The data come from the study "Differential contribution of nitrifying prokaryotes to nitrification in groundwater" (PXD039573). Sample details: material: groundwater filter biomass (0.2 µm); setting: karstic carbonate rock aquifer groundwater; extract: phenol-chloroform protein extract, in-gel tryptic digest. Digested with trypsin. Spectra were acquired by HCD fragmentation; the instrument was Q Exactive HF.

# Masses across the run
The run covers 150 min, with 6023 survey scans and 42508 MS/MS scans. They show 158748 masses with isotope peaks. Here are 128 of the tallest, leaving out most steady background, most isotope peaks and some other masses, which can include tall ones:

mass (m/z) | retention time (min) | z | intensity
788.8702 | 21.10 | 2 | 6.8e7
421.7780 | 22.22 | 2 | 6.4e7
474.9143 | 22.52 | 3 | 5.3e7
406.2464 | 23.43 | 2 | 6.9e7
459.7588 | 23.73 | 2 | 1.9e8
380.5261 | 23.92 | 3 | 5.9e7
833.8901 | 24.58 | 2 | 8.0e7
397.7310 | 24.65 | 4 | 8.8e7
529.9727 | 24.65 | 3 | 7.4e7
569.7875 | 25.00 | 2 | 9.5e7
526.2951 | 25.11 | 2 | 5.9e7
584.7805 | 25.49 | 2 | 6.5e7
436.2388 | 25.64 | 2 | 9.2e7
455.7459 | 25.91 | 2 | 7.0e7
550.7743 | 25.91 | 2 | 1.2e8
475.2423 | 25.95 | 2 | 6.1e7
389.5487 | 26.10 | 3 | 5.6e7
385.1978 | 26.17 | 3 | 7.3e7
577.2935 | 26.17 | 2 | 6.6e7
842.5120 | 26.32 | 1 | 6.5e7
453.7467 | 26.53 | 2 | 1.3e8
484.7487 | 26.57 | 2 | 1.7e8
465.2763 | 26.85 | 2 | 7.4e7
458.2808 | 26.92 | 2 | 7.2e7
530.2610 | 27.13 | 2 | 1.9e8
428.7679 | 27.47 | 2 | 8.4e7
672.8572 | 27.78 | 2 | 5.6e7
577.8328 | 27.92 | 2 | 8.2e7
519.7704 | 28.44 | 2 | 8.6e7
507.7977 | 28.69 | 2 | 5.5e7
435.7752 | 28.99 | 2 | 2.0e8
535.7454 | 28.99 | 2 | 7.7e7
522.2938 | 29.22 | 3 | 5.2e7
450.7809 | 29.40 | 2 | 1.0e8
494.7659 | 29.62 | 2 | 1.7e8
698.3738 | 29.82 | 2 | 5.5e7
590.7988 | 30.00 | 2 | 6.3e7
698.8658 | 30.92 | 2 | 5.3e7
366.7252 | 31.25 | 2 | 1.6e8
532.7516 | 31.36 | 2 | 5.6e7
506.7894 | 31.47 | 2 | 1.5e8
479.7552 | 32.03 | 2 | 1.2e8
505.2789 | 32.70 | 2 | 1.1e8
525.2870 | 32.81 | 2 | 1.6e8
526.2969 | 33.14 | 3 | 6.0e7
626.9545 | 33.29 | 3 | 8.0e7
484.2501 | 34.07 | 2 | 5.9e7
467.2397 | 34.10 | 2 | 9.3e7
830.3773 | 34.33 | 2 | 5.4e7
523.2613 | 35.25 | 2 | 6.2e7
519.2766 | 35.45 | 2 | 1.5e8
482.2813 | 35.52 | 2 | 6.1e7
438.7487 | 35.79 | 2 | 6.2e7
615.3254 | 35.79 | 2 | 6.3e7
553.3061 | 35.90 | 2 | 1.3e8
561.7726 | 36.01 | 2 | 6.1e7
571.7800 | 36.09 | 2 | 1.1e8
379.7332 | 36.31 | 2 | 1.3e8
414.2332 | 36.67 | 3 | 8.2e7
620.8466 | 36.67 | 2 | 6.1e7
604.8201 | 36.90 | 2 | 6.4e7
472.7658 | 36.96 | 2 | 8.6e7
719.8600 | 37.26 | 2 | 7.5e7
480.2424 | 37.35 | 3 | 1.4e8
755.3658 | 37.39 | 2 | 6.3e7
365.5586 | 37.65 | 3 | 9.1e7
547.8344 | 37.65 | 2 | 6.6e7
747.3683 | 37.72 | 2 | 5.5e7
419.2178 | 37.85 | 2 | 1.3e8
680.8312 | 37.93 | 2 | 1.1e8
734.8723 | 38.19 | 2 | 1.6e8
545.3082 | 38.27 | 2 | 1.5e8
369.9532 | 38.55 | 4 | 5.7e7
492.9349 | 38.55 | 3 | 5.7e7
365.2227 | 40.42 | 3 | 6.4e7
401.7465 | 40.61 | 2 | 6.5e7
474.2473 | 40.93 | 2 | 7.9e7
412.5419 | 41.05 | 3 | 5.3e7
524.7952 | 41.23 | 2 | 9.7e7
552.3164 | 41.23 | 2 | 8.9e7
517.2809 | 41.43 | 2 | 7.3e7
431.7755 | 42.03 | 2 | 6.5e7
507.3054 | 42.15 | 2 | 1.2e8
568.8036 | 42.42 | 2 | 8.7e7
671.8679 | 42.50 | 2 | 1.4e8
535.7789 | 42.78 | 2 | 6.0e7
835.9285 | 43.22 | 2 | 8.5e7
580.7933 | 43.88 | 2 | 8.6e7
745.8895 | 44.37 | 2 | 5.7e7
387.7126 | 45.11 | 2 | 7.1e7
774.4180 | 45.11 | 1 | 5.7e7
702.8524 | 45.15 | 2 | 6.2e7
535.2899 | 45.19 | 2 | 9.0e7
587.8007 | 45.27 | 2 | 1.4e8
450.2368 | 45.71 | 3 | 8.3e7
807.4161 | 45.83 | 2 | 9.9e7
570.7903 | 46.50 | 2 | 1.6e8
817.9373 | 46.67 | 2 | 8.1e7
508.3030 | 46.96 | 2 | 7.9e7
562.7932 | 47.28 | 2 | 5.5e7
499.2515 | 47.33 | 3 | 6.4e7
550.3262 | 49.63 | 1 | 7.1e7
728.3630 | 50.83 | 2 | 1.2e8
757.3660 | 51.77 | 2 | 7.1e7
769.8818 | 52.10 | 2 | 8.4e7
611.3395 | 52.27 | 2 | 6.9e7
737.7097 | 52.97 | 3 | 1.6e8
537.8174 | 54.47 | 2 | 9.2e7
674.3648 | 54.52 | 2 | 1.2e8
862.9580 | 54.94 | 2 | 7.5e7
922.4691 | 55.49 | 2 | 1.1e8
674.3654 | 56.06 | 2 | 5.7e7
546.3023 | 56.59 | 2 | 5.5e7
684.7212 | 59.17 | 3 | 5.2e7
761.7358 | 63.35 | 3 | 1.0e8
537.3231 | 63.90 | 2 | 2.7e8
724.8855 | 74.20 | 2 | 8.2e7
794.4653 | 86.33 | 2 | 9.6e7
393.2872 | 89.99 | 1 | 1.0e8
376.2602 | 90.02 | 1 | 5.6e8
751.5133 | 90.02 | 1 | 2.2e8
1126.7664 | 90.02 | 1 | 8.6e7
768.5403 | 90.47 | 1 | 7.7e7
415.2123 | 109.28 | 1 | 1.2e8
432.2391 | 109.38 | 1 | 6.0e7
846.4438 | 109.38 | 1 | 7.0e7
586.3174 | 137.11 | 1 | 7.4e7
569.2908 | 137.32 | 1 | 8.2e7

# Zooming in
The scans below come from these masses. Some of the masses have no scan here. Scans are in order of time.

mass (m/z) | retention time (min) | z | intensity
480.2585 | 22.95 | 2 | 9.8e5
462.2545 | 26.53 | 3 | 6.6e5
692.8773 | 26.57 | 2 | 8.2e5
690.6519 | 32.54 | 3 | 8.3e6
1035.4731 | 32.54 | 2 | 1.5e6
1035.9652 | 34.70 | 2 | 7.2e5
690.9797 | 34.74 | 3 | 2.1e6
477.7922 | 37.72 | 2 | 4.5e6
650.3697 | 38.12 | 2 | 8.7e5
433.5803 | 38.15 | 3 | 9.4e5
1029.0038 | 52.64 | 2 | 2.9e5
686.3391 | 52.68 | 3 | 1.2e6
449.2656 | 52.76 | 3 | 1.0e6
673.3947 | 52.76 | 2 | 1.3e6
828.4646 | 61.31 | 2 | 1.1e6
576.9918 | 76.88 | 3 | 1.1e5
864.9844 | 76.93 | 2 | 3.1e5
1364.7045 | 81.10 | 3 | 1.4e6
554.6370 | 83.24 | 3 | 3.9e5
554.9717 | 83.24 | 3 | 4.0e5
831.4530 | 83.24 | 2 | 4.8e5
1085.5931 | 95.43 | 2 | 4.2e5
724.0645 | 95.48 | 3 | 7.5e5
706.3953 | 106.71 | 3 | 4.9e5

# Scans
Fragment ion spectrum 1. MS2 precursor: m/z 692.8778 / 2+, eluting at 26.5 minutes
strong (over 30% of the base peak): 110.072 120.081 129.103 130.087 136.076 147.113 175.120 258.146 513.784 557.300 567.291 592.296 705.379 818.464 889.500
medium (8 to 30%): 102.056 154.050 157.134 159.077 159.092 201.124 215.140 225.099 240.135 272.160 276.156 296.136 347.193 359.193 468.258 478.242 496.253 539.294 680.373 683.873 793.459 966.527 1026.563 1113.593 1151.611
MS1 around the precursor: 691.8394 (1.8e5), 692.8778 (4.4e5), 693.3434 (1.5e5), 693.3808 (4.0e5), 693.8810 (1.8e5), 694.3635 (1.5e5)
Candidate: TGLSHALLGSTAEK - high
Ions assigned: 102.056 [immonium E], 110.072 [immonium H], 129.103 [y1-H2O], 130.087 [y1-NH3], 147.113 [y1], 159.077 [b2], 201.124 [int(LS)], 225.099 [int(SH)], 258.146 [y2-H2O], 272.160 [b3], 276.156 [y2], 296.136 [int(SHA)], 347.193 [y3], 359.193 [b4], 468.258 [a5], 478.242 [b5-H2O], 496.253 [b5], 513.784 [y10²⁺], 539.294 [a6], 557.300 [y11²⁺], 567.291 [b6], 592.296 [y6], 680.373 [b7], 683.873 [parent-H2O²⁺], 705.379 [y7], 793.459 [b8], 818.464 [y8], 889.500 [y9], 1026.563 [y10], 1113.593 [y11]

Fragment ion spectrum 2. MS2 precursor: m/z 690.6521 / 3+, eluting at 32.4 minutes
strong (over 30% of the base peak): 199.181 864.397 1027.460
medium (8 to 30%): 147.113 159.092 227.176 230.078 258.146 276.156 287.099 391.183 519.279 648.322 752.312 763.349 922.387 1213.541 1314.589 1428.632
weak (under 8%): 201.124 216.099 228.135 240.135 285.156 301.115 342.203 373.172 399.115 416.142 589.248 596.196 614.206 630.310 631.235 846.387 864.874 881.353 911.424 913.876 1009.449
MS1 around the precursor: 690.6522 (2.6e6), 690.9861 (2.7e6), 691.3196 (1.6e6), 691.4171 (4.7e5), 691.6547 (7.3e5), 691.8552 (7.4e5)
Candidate: LIDNGENTWYTDEKDEK - high
Ions assigned: 147.113 [y1], 159.092 [immonium W], 199.181 [a2], 216.099 [int(NT)], 227.176 [b2], 230.078 [int(DN)], 258.146 [y2-H2O], 276.156 [y2], 287.099 [int(DNG)], 301.115 [int(NGE)], 342.203 [b3], 373.172 [y3-H2O], 391.183 [y3], 416.142 [int(DNGE)], 519.279 [y4], 630.310 [y5-H2O], 648.322 [y5], 763.349 [y6], 846.387 [y7-H2O], 864.397 [y7], 864.874 [y14²⁺], 913.876 [y15-NH3²⁺], 922.387 [y15²⁺], 1009.449 [y8-H2O], 1027.460 [y8], 1213.541 [y9], 1314.589 [y10], 1428.632 [y11]

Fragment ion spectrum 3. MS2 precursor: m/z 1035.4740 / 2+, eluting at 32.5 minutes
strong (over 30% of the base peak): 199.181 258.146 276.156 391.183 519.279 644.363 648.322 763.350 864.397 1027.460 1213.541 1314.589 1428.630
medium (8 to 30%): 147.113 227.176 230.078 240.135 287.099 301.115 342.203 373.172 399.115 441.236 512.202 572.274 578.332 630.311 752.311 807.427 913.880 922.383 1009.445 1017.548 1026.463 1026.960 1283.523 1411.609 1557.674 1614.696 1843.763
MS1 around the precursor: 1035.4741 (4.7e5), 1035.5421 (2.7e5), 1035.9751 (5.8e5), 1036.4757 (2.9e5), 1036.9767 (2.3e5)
Same neutral mass as scan 2, in a different charge state and at about the same time. The peaks in common include scan 2's y5, y6, y7, y8, y9, y10, y11 and y15²⁺.
Candidate: LIDNGENTWYTDEKDEK - high
Ions assigned: 147.113 [y1], 199.181 [a2], 227.176 [b2], 230.078 [int(DN)], 258.146 [y2-H2O], 276.156 [y2], 287.099 [int(DNG)], 301.115 [int(NGE)], 342.203 [b3], 373.172 [y3-H2O], 391.183 [y3], 519.279 [y4], 630.311 [y5-H2O], 648.322 [y5], 763.350 [y6], 864.397 [y7], 913.880 [y15-NH3²⁺], 922.383 [y15²⁺], 1009.445 [y8-H2O], 1026.463 [parent-H2O²⁺], 1026.960 [parent-NH3²⁺], 1027.460 [y8], 1213.541 [y9], 1314.589 [y10], 1411.609 [y11-NH3], 1428.630 [y11], 1557.674 [y12], 1614.696 [y13], 1843.763 [y15]

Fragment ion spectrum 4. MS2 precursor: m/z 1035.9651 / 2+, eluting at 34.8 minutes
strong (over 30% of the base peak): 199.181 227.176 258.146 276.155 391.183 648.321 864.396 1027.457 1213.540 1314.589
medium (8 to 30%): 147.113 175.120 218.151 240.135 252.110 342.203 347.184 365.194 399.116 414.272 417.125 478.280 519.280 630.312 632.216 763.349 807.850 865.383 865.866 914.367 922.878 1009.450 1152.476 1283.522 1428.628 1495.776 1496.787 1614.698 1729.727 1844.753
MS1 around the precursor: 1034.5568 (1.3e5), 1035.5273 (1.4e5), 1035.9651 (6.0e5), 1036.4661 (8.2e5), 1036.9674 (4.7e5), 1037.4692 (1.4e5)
Relative to scan 2, this peptide measures about 0.98 Da heavier. Recurring here: scan 2's y4, y5, y6, y7, y8, y9, y10 and y11. Shifted by that mass, divided by the ion's charge: scan 2's y15²⁺ to 922.878.
Candidate: LIDN[Deamidated]GENTWYTDEKDEK - high
Ions assigned: 147.113 [y1], 199.181 [a2], 227.176 [b2], 258.146 [y2-H2O], 276.155 [y2], 342.203 [b3], 391.183 [y3], 417.125 [int(DN[Deamidated]GE)], 519.280 [y4], 630.312 [y5-H2O], 648.321 [y5], 763.349 [y6], 807.850 [y13²⁺], 864.396 [y7], 914.367 [y15-NH3²⁺], 922.878 [y15²⁺], 1009.450 [y8-H2O], 1027.457 [y8], 1213.540 [y9], 1314.589 [y10], 1428.628 [y11], 1614.698 [y13], 1729.727 [y14], 1844.753 [y15]

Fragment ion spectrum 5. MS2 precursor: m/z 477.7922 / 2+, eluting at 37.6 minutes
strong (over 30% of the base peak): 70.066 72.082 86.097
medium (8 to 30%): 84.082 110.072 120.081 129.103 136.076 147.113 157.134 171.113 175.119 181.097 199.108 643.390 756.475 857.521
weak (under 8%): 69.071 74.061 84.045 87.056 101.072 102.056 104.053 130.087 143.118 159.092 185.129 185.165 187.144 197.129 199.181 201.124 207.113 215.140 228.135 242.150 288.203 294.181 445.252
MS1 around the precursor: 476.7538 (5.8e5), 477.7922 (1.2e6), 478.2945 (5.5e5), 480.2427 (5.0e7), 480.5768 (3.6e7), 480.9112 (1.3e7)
Candidate: PTINQLIR - fairly high
Ions assigned: 70.066 [immonium P], 74.061 [immonium T], 84.045 [immonium Q-NH3], 86.097 [immonium L/I], 87.056 [immonium N], 101.072 [immonium Q], 171.113 [a2], 175.119 [y1], 181.097 [b2-H2O], 187.144 [int(TI-CO)], 197.129 [int(TI-H2O)], 199.108 [b2], 215.140 [int(TI)], 228.135 [int(IN)], 242.150 [int(QL)], 288.203 [y2], 294.181 [b3-H2O], 643.390 [y5], 756.475 [y6], 857.521 [y7]

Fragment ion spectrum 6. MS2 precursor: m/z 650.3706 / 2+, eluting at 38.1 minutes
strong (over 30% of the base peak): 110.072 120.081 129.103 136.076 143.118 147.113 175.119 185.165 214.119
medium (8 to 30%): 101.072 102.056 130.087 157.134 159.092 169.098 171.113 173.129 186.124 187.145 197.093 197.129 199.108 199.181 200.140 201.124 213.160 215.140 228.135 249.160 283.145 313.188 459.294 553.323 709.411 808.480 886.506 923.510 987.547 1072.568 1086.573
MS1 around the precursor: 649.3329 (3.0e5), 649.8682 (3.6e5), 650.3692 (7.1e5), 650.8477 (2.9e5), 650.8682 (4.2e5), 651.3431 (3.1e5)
Candidate: VLYDVGVAGIHR at M+1 - high
Ions assigned: 110.072 [immonium H], 136.076 [immonium Y], 175.119 [y1], 185.165 [a2], 213.160 [b2], 228.135 [int(GVA)], 553.323 [y5], 709.411 [y7], 808.480 [y8], 923.510 [y9], 987.547 [b10], 1086.573 [y10]

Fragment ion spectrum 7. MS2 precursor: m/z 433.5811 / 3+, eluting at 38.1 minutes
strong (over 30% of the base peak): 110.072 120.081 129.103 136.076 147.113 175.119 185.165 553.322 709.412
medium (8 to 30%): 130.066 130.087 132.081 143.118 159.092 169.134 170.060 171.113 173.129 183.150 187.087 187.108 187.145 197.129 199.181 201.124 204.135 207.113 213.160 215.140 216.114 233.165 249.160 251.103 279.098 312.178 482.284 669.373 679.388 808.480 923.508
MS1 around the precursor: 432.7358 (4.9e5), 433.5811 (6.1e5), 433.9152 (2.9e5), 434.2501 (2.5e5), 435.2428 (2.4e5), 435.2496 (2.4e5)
Candidate: VLYDVGVAGIHR - high
Ions assigned: 110.072 [immonium H], 136.076 [immonium Y], 143.118 [int(VA-CO)], 171.113 [int(VA)], 175.119 [y1], 185.165 [a2], 213.160 [b2], 251.103 [int(YD-CO)], 279.098 [int(YD)], 312.178 [y2], 482.284 [y4], 553.322 [y5], 709.412 [y7], 808.480 [y8], 923.508 [y9]

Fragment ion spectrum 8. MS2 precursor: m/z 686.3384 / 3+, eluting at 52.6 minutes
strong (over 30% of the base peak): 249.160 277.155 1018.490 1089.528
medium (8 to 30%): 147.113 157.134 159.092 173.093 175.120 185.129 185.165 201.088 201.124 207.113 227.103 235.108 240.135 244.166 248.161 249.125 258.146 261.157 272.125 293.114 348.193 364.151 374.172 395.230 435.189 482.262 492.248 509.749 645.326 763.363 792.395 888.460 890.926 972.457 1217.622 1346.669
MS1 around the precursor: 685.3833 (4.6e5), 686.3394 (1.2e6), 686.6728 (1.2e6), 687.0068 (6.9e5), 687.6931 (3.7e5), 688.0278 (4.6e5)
Candidate: IYAEAYEKAPEFYSFTK - high
Ions assigned: 147.113 [y1], 173.093 [int(AE-CO)], 201.088 [int(AE)], 207.113 [int(YA-CO)], 227.103 [int(PE)], 235.108 [int(YA)], 240.135 [int(EK-H2O)], 248.161 [y2], 249.125 [int(FT)], 249.160 [a2], 258.146 [int(EK)], 272.125 [int(AEA)], 277.155 [b2], 293.114 [int(YE)], 348.193 [b3], 364.151 [int(YAE)], 374.172 [int(PEF)], 395.230 [y3], 435.189 [int(YAEA)], 482.262 [y4], 492.248 [int(AYEK)], 509.749 [y8²⁺], 645.326 [y5], 792.395 [y6], 890.926 [y15²⁺], 972.457 [y16²⁺], 1018.490 [y8], 1089.528 [y9], 1217.622 [y10], 1346.669 [y11]

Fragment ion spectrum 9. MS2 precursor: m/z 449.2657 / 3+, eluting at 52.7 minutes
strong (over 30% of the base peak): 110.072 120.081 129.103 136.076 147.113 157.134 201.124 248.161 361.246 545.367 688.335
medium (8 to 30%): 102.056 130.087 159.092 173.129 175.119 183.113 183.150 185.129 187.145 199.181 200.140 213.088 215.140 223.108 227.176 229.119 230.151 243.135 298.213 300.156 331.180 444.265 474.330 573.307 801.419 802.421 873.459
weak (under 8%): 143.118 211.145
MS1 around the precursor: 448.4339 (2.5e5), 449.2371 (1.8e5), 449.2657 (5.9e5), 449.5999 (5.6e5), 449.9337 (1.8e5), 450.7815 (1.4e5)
Candidate: KAMLEDIAILTK - high
Ions assigned: 102.056 [immonium E], 129.103 [y1-H2O], 130.087 [y1-NH3], 147.113 [y1], 157.134 [int(IA-CO)], 183.113 [b2-NH3], 185.129 [int(IA)], 187.145 [int(LT-CO)], 199.181 [int(IL-CO)], 200.140 [b2], 201.124 [int(DI-CO)], 215.140 [int(LT)], 227.176 [int(IL)], 229.119 [int(DI)], 230.151 [y2-H2O], 243.135 [int(LE)], 248.161 [y2], 298.213 [int(IAI)], 300.156 [int(DIA)], 331.180 [b3], 361.246 [y3], 444.265 [b4], 474.330 [y4], 545.367 [y5], 573.307 [b5], 688.335 [b6], 801.419 [b7]

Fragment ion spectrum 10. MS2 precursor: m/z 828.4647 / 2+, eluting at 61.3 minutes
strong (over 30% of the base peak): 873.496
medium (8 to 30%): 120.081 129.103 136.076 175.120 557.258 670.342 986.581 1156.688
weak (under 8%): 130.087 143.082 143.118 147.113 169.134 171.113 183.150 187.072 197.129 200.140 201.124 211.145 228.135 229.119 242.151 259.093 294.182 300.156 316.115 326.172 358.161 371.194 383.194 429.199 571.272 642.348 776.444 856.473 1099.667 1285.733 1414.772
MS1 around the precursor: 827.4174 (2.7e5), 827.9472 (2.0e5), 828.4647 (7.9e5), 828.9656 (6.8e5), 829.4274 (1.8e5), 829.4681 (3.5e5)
Candidate: AAVEEGILPGGGVAFLR - medium
Ions assigned: 120.081 [immonium F], 143.082 [b2], 143.118 [int(AV-CO)], 171.113 [int(AV)], 175.120 [y1], 183.150 [int(LP-CO)], 187.072 [int(EG)], 201.124 [int(VE-CO)], 211.145 [int(LP)], 228.135 [int(GVA)], 229.119 [int(VE)], 242.151 [b3], 259.093 [int(EE)], 300.156 [int(AVE)], 316.115 [int(EEG)], 358.161 [int(VEE)], 371.194 [b4], 429.199 [int(AVEE)], 557.258 [b6], 642.348 [a7], 670.342 [b7], 776.444 [y8], 856.473 [y9-NH3], 873.496 [y9], 986.581 [y10], 1099.667 [y11], 1156.688 [y12], 1285.733 [y13], 1414.772 [y14]

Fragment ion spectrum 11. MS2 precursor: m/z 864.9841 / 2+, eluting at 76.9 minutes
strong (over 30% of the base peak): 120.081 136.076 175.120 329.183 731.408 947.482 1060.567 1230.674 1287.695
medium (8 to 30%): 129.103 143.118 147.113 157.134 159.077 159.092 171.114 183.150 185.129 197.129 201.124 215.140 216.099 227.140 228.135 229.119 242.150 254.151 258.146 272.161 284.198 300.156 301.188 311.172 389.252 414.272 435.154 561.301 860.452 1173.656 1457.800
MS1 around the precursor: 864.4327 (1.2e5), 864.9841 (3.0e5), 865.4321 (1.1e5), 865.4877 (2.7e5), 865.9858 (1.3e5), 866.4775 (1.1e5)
Candidate: SAIGIGGLLSEGIGDTLR - high
Ions assigned: 143.118 [int(IG-CO)], 157.134 [int(AI-CO)], 159.077 [b2], 171.114 [int(IG)], 175.120 [y1], 185.129 [int(AI)], 197.129 [int(TL-H2O)], 201.124 [int(LS)], 215.140 [int(TL)], 228.135 [int(GIG)], 242.150 [int(AIG)], 254.151 [b3-H2O], 272.161 [b3], 284.198 [int(IGI)], 300.156 [int(EGI)], 301.188 [a4], 311.172 [b4-H2O], 329.183 [b4], 389.252 [y3], 561.301 [y5], 731.408 [y7], 860.452 [y8], 947.482 [y9], 1060.567 [y10], 1173.656 [y11], 1230.674 [y12], 1287.695 [y13], 1457.800 [y15]

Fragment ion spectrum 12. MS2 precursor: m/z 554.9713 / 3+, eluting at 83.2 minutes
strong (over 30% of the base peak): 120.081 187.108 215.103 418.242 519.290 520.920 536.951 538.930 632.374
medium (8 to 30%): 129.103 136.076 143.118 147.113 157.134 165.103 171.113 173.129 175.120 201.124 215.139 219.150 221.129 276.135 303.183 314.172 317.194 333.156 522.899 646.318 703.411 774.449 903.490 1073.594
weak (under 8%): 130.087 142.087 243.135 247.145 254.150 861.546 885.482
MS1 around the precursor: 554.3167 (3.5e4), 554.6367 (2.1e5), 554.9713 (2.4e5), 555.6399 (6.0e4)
Candidate: DVVFQGIEAALTTAAR at M+1 - high
Ions assigned: 120.081 [immonium F], 143.118 [int(GI-CO)], 171.113 [int(GI)], 175.120 [y1], 187.108 [a2], 215.103 [b2], 215.139 [int(LT)], 219.150 [int(VF-CO)], 243.135 [int(IE)], 247.145 [int(VF)], 276.135 [int(FQ)], 314.172 [b3], 317.194 [y3], 333.156 [int(FQG)], 418.242 [y4], 519.290 [y5], 632.374 [y6], 646.318 [b6], 703.411 [y7], 774.449 [y8], 885.482 [y9-H2O], 903.490 [y9], 1073.594 [y11]

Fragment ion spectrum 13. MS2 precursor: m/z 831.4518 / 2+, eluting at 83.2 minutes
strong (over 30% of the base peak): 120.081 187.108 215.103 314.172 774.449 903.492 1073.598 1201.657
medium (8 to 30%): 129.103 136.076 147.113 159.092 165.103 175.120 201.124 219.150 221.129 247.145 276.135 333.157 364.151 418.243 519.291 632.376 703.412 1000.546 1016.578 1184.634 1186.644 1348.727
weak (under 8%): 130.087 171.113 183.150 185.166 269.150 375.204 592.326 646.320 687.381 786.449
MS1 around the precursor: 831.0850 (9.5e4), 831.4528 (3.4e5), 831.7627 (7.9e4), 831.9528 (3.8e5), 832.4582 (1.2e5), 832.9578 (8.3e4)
Candidate: DVVFQGIEAALTTAAR - high
Ions assigned: 120.081 [immonium F], 171.113 [int(GI)], 175.120 [y1], 187.108 [a2], 215.103 [b2], 219.150 [int(VF-CO)], 247.145 [int(VF)], 276.135 [int(FQ)], 314.172 [b3], 333.157 [int(FQG)], 375.204 [int(VFQ)], 418.243 [y4], 519.291 [y5], 592.326 [y12-H2O²⁺], 632.376 [y6], 646.320 [b6], 703.412 [y7], 774.449 [y8], 903.492 [y9], 1016.578 [y10], 1073.598 [y11], 1184.634 [y12-NH3], 1201.657 [y12], 1348.727 [y13]

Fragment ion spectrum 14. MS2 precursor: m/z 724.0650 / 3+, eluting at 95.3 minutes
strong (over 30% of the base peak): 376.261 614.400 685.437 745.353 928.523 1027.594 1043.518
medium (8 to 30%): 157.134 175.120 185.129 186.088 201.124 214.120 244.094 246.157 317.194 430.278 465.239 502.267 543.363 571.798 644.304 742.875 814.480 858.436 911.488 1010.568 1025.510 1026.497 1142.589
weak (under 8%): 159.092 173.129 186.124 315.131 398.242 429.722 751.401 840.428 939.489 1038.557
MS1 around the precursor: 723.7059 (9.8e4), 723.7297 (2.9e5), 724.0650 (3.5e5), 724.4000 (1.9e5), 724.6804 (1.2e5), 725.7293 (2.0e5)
Candidate: TPGFVGADLANVVNEAALLAAR at M+1 - high
Ions assigned: 157.134 [int(LA-CO)], 175.120 [y1], 185.129 [int(LA)], 186.088 [int(AN)], 186.124 [int(NV-CO)], 214.120 [int(NV)], 244.094 [int(NE)], 246.157 [y2], 315.131 [int(NEA)], 317.194 [y3], 398.242 [int(LANV)], 430.278 [y4], 502.267 [b5], 543.363 [y5], 614.400 [y6], 685.437 [y7], 745.353 [b8], 814.480 [y8], 840.428 [b9-H2O], 858.436 [b9], 928.523 [y9], 1010.568 [y10-NH3], 1025.510 [b11-H2O], 1026.497 [b11-NH3], 1027.594 [y10], 1043.518 [b11], 1142.589 [b12]

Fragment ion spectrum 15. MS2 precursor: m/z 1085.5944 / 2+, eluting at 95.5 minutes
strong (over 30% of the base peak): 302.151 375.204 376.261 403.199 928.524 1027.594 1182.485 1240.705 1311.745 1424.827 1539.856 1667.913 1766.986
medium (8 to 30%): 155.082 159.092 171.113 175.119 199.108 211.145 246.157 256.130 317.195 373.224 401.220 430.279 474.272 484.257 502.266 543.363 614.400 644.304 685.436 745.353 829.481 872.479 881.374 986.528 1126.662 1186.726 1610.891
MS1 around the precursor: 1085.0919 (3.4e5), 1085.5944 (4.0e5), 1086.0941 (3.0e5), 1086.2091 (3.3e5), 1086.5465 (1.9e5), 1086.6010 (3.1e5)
Candidate: TPGFVGADLANVVNEAALLAAR at M+1 - high
Ions assigned: 155.082 [int(PG)], 171.113 [a2], 175.119 [y1], 199.108 [b2], 246.157 [y2], 256.130 [b3], 302.151 [int(PGF)], 317.195 [y3], 375.204 [a4], 401.220 [int(PGFV)], 403.199 [b4], 430.279 [y4], 474.272 [a5], 484.257 [b5-H2O], 502.266 [b5], 543.363 [y5], 614.400 [y6], 685.436 [y7], 745.353 [b8], 928.524 [y9], 1027.594 [y10], 1126.662 [y11], 1240.705 [y12], 1311.745 [y13], 1424.827 [y14], 1539.856 [y15], 1610.891 [y16], 1667.913 [y17], 1766.986 [y18]

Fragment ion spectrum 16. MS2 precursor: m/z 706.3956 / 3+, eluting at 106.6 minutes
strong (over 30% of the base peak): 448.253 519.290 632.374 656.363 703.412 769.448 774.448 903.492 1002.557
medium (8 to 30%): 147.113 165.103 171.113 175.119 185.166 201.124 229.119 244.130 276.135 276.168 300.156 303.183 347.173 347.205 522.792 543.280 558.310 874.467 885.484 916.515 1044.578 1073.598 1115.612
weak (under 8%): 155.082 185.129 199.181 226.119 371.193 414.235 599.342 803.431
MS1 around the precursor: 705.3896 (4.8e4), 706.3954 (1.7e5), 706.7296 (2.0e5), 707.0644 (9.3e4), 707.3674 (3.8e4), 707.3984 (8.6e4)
Candidate: EIAKD[Methyl]VVFQGIEAALTTAAR - very low; E[Methyl]IAKDVVFQGIEAALTTAAR - very low
Ions assigned, taking the likeliest candidate: 171.113 [int(GI)], 175.119 [y1], 185.129 [int(IA)], 201.124 [int(D[Methyl]V-CO)], 226.119 [int(TAA-H2O)], 229.119 [int(D[Methyl]V)], 244.130 [int(TAA)], 276.135 [int(FQ)], 300.156 [int(GIE)], 371.193 [int(GIEA)], 519.290 [y5], 522.792 [b9²⁺], 632.374 [y6], 703.412 [y7], 769.448 [b7], 774.448 [y8], 885.484 [y9-H2O], 903.492 [y9], 916.515 [b8], 1044.578 [b9], 1073.598 [y11]

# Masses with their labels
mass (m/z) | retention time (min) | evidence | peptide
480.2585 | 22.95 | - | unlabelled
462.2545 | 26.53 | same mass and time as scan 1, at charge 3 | TGLSHALLGSTAEK
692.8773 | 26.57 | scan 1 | TGLSHALLGSTAEK
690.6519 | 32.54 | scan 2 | LIDNGENTWYTDEKDEK
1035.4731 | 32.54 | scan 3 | LIDNGENTWYTDEKDEK
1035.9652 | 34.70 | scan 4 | LIDN[Deamidated]GENTWYTDEKDEK
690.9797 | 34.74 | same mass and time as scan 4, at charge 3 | LIDN[Deamidated]GENTWYTDEKDEK
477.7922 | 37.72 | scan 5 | PTINQLIR
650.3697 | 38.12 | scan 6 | VLYDVGVAGIHR at M+1
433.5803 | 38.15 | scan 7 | VLYDVGVAGIHR
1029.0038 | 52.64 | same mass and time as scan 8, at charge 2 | IYAEAYEKAPEFYSFTK
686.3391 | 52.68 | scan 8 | IYAEAYEKAPEFYSFTK
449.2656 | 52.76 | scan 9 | KAMLEDIAILTK
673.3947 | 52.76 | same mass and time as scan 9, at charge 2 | KAMLEDIAILTK
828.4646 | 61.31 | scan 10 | AAVEEGILPGGGVAFLR (uncertain)
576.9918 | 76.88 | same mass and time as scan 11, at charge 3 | SAIGIGGLLSEGIGDTLR
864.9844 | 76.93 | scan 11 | SAIGIGGLLSEGIGDTLR
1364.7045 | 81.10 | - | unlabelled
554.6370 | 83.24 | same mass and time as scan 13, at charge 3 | DVVFQGIEAALTTAAR
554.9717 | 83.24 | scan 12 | DVVFQGIEAALTTAAR at M+1
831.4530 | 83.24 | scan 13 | DVVFQGIEAALTTAAR
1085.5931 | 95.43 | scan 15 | TPGFVGADLANVVNEAALLAAR at M+1
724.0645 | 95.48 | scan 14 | TPGFVGADLANVVNEAALLAAR at M+1
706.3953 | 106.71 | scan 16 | EIAKD[Methyl]VVFQGIEAALTTAAR (only a guess)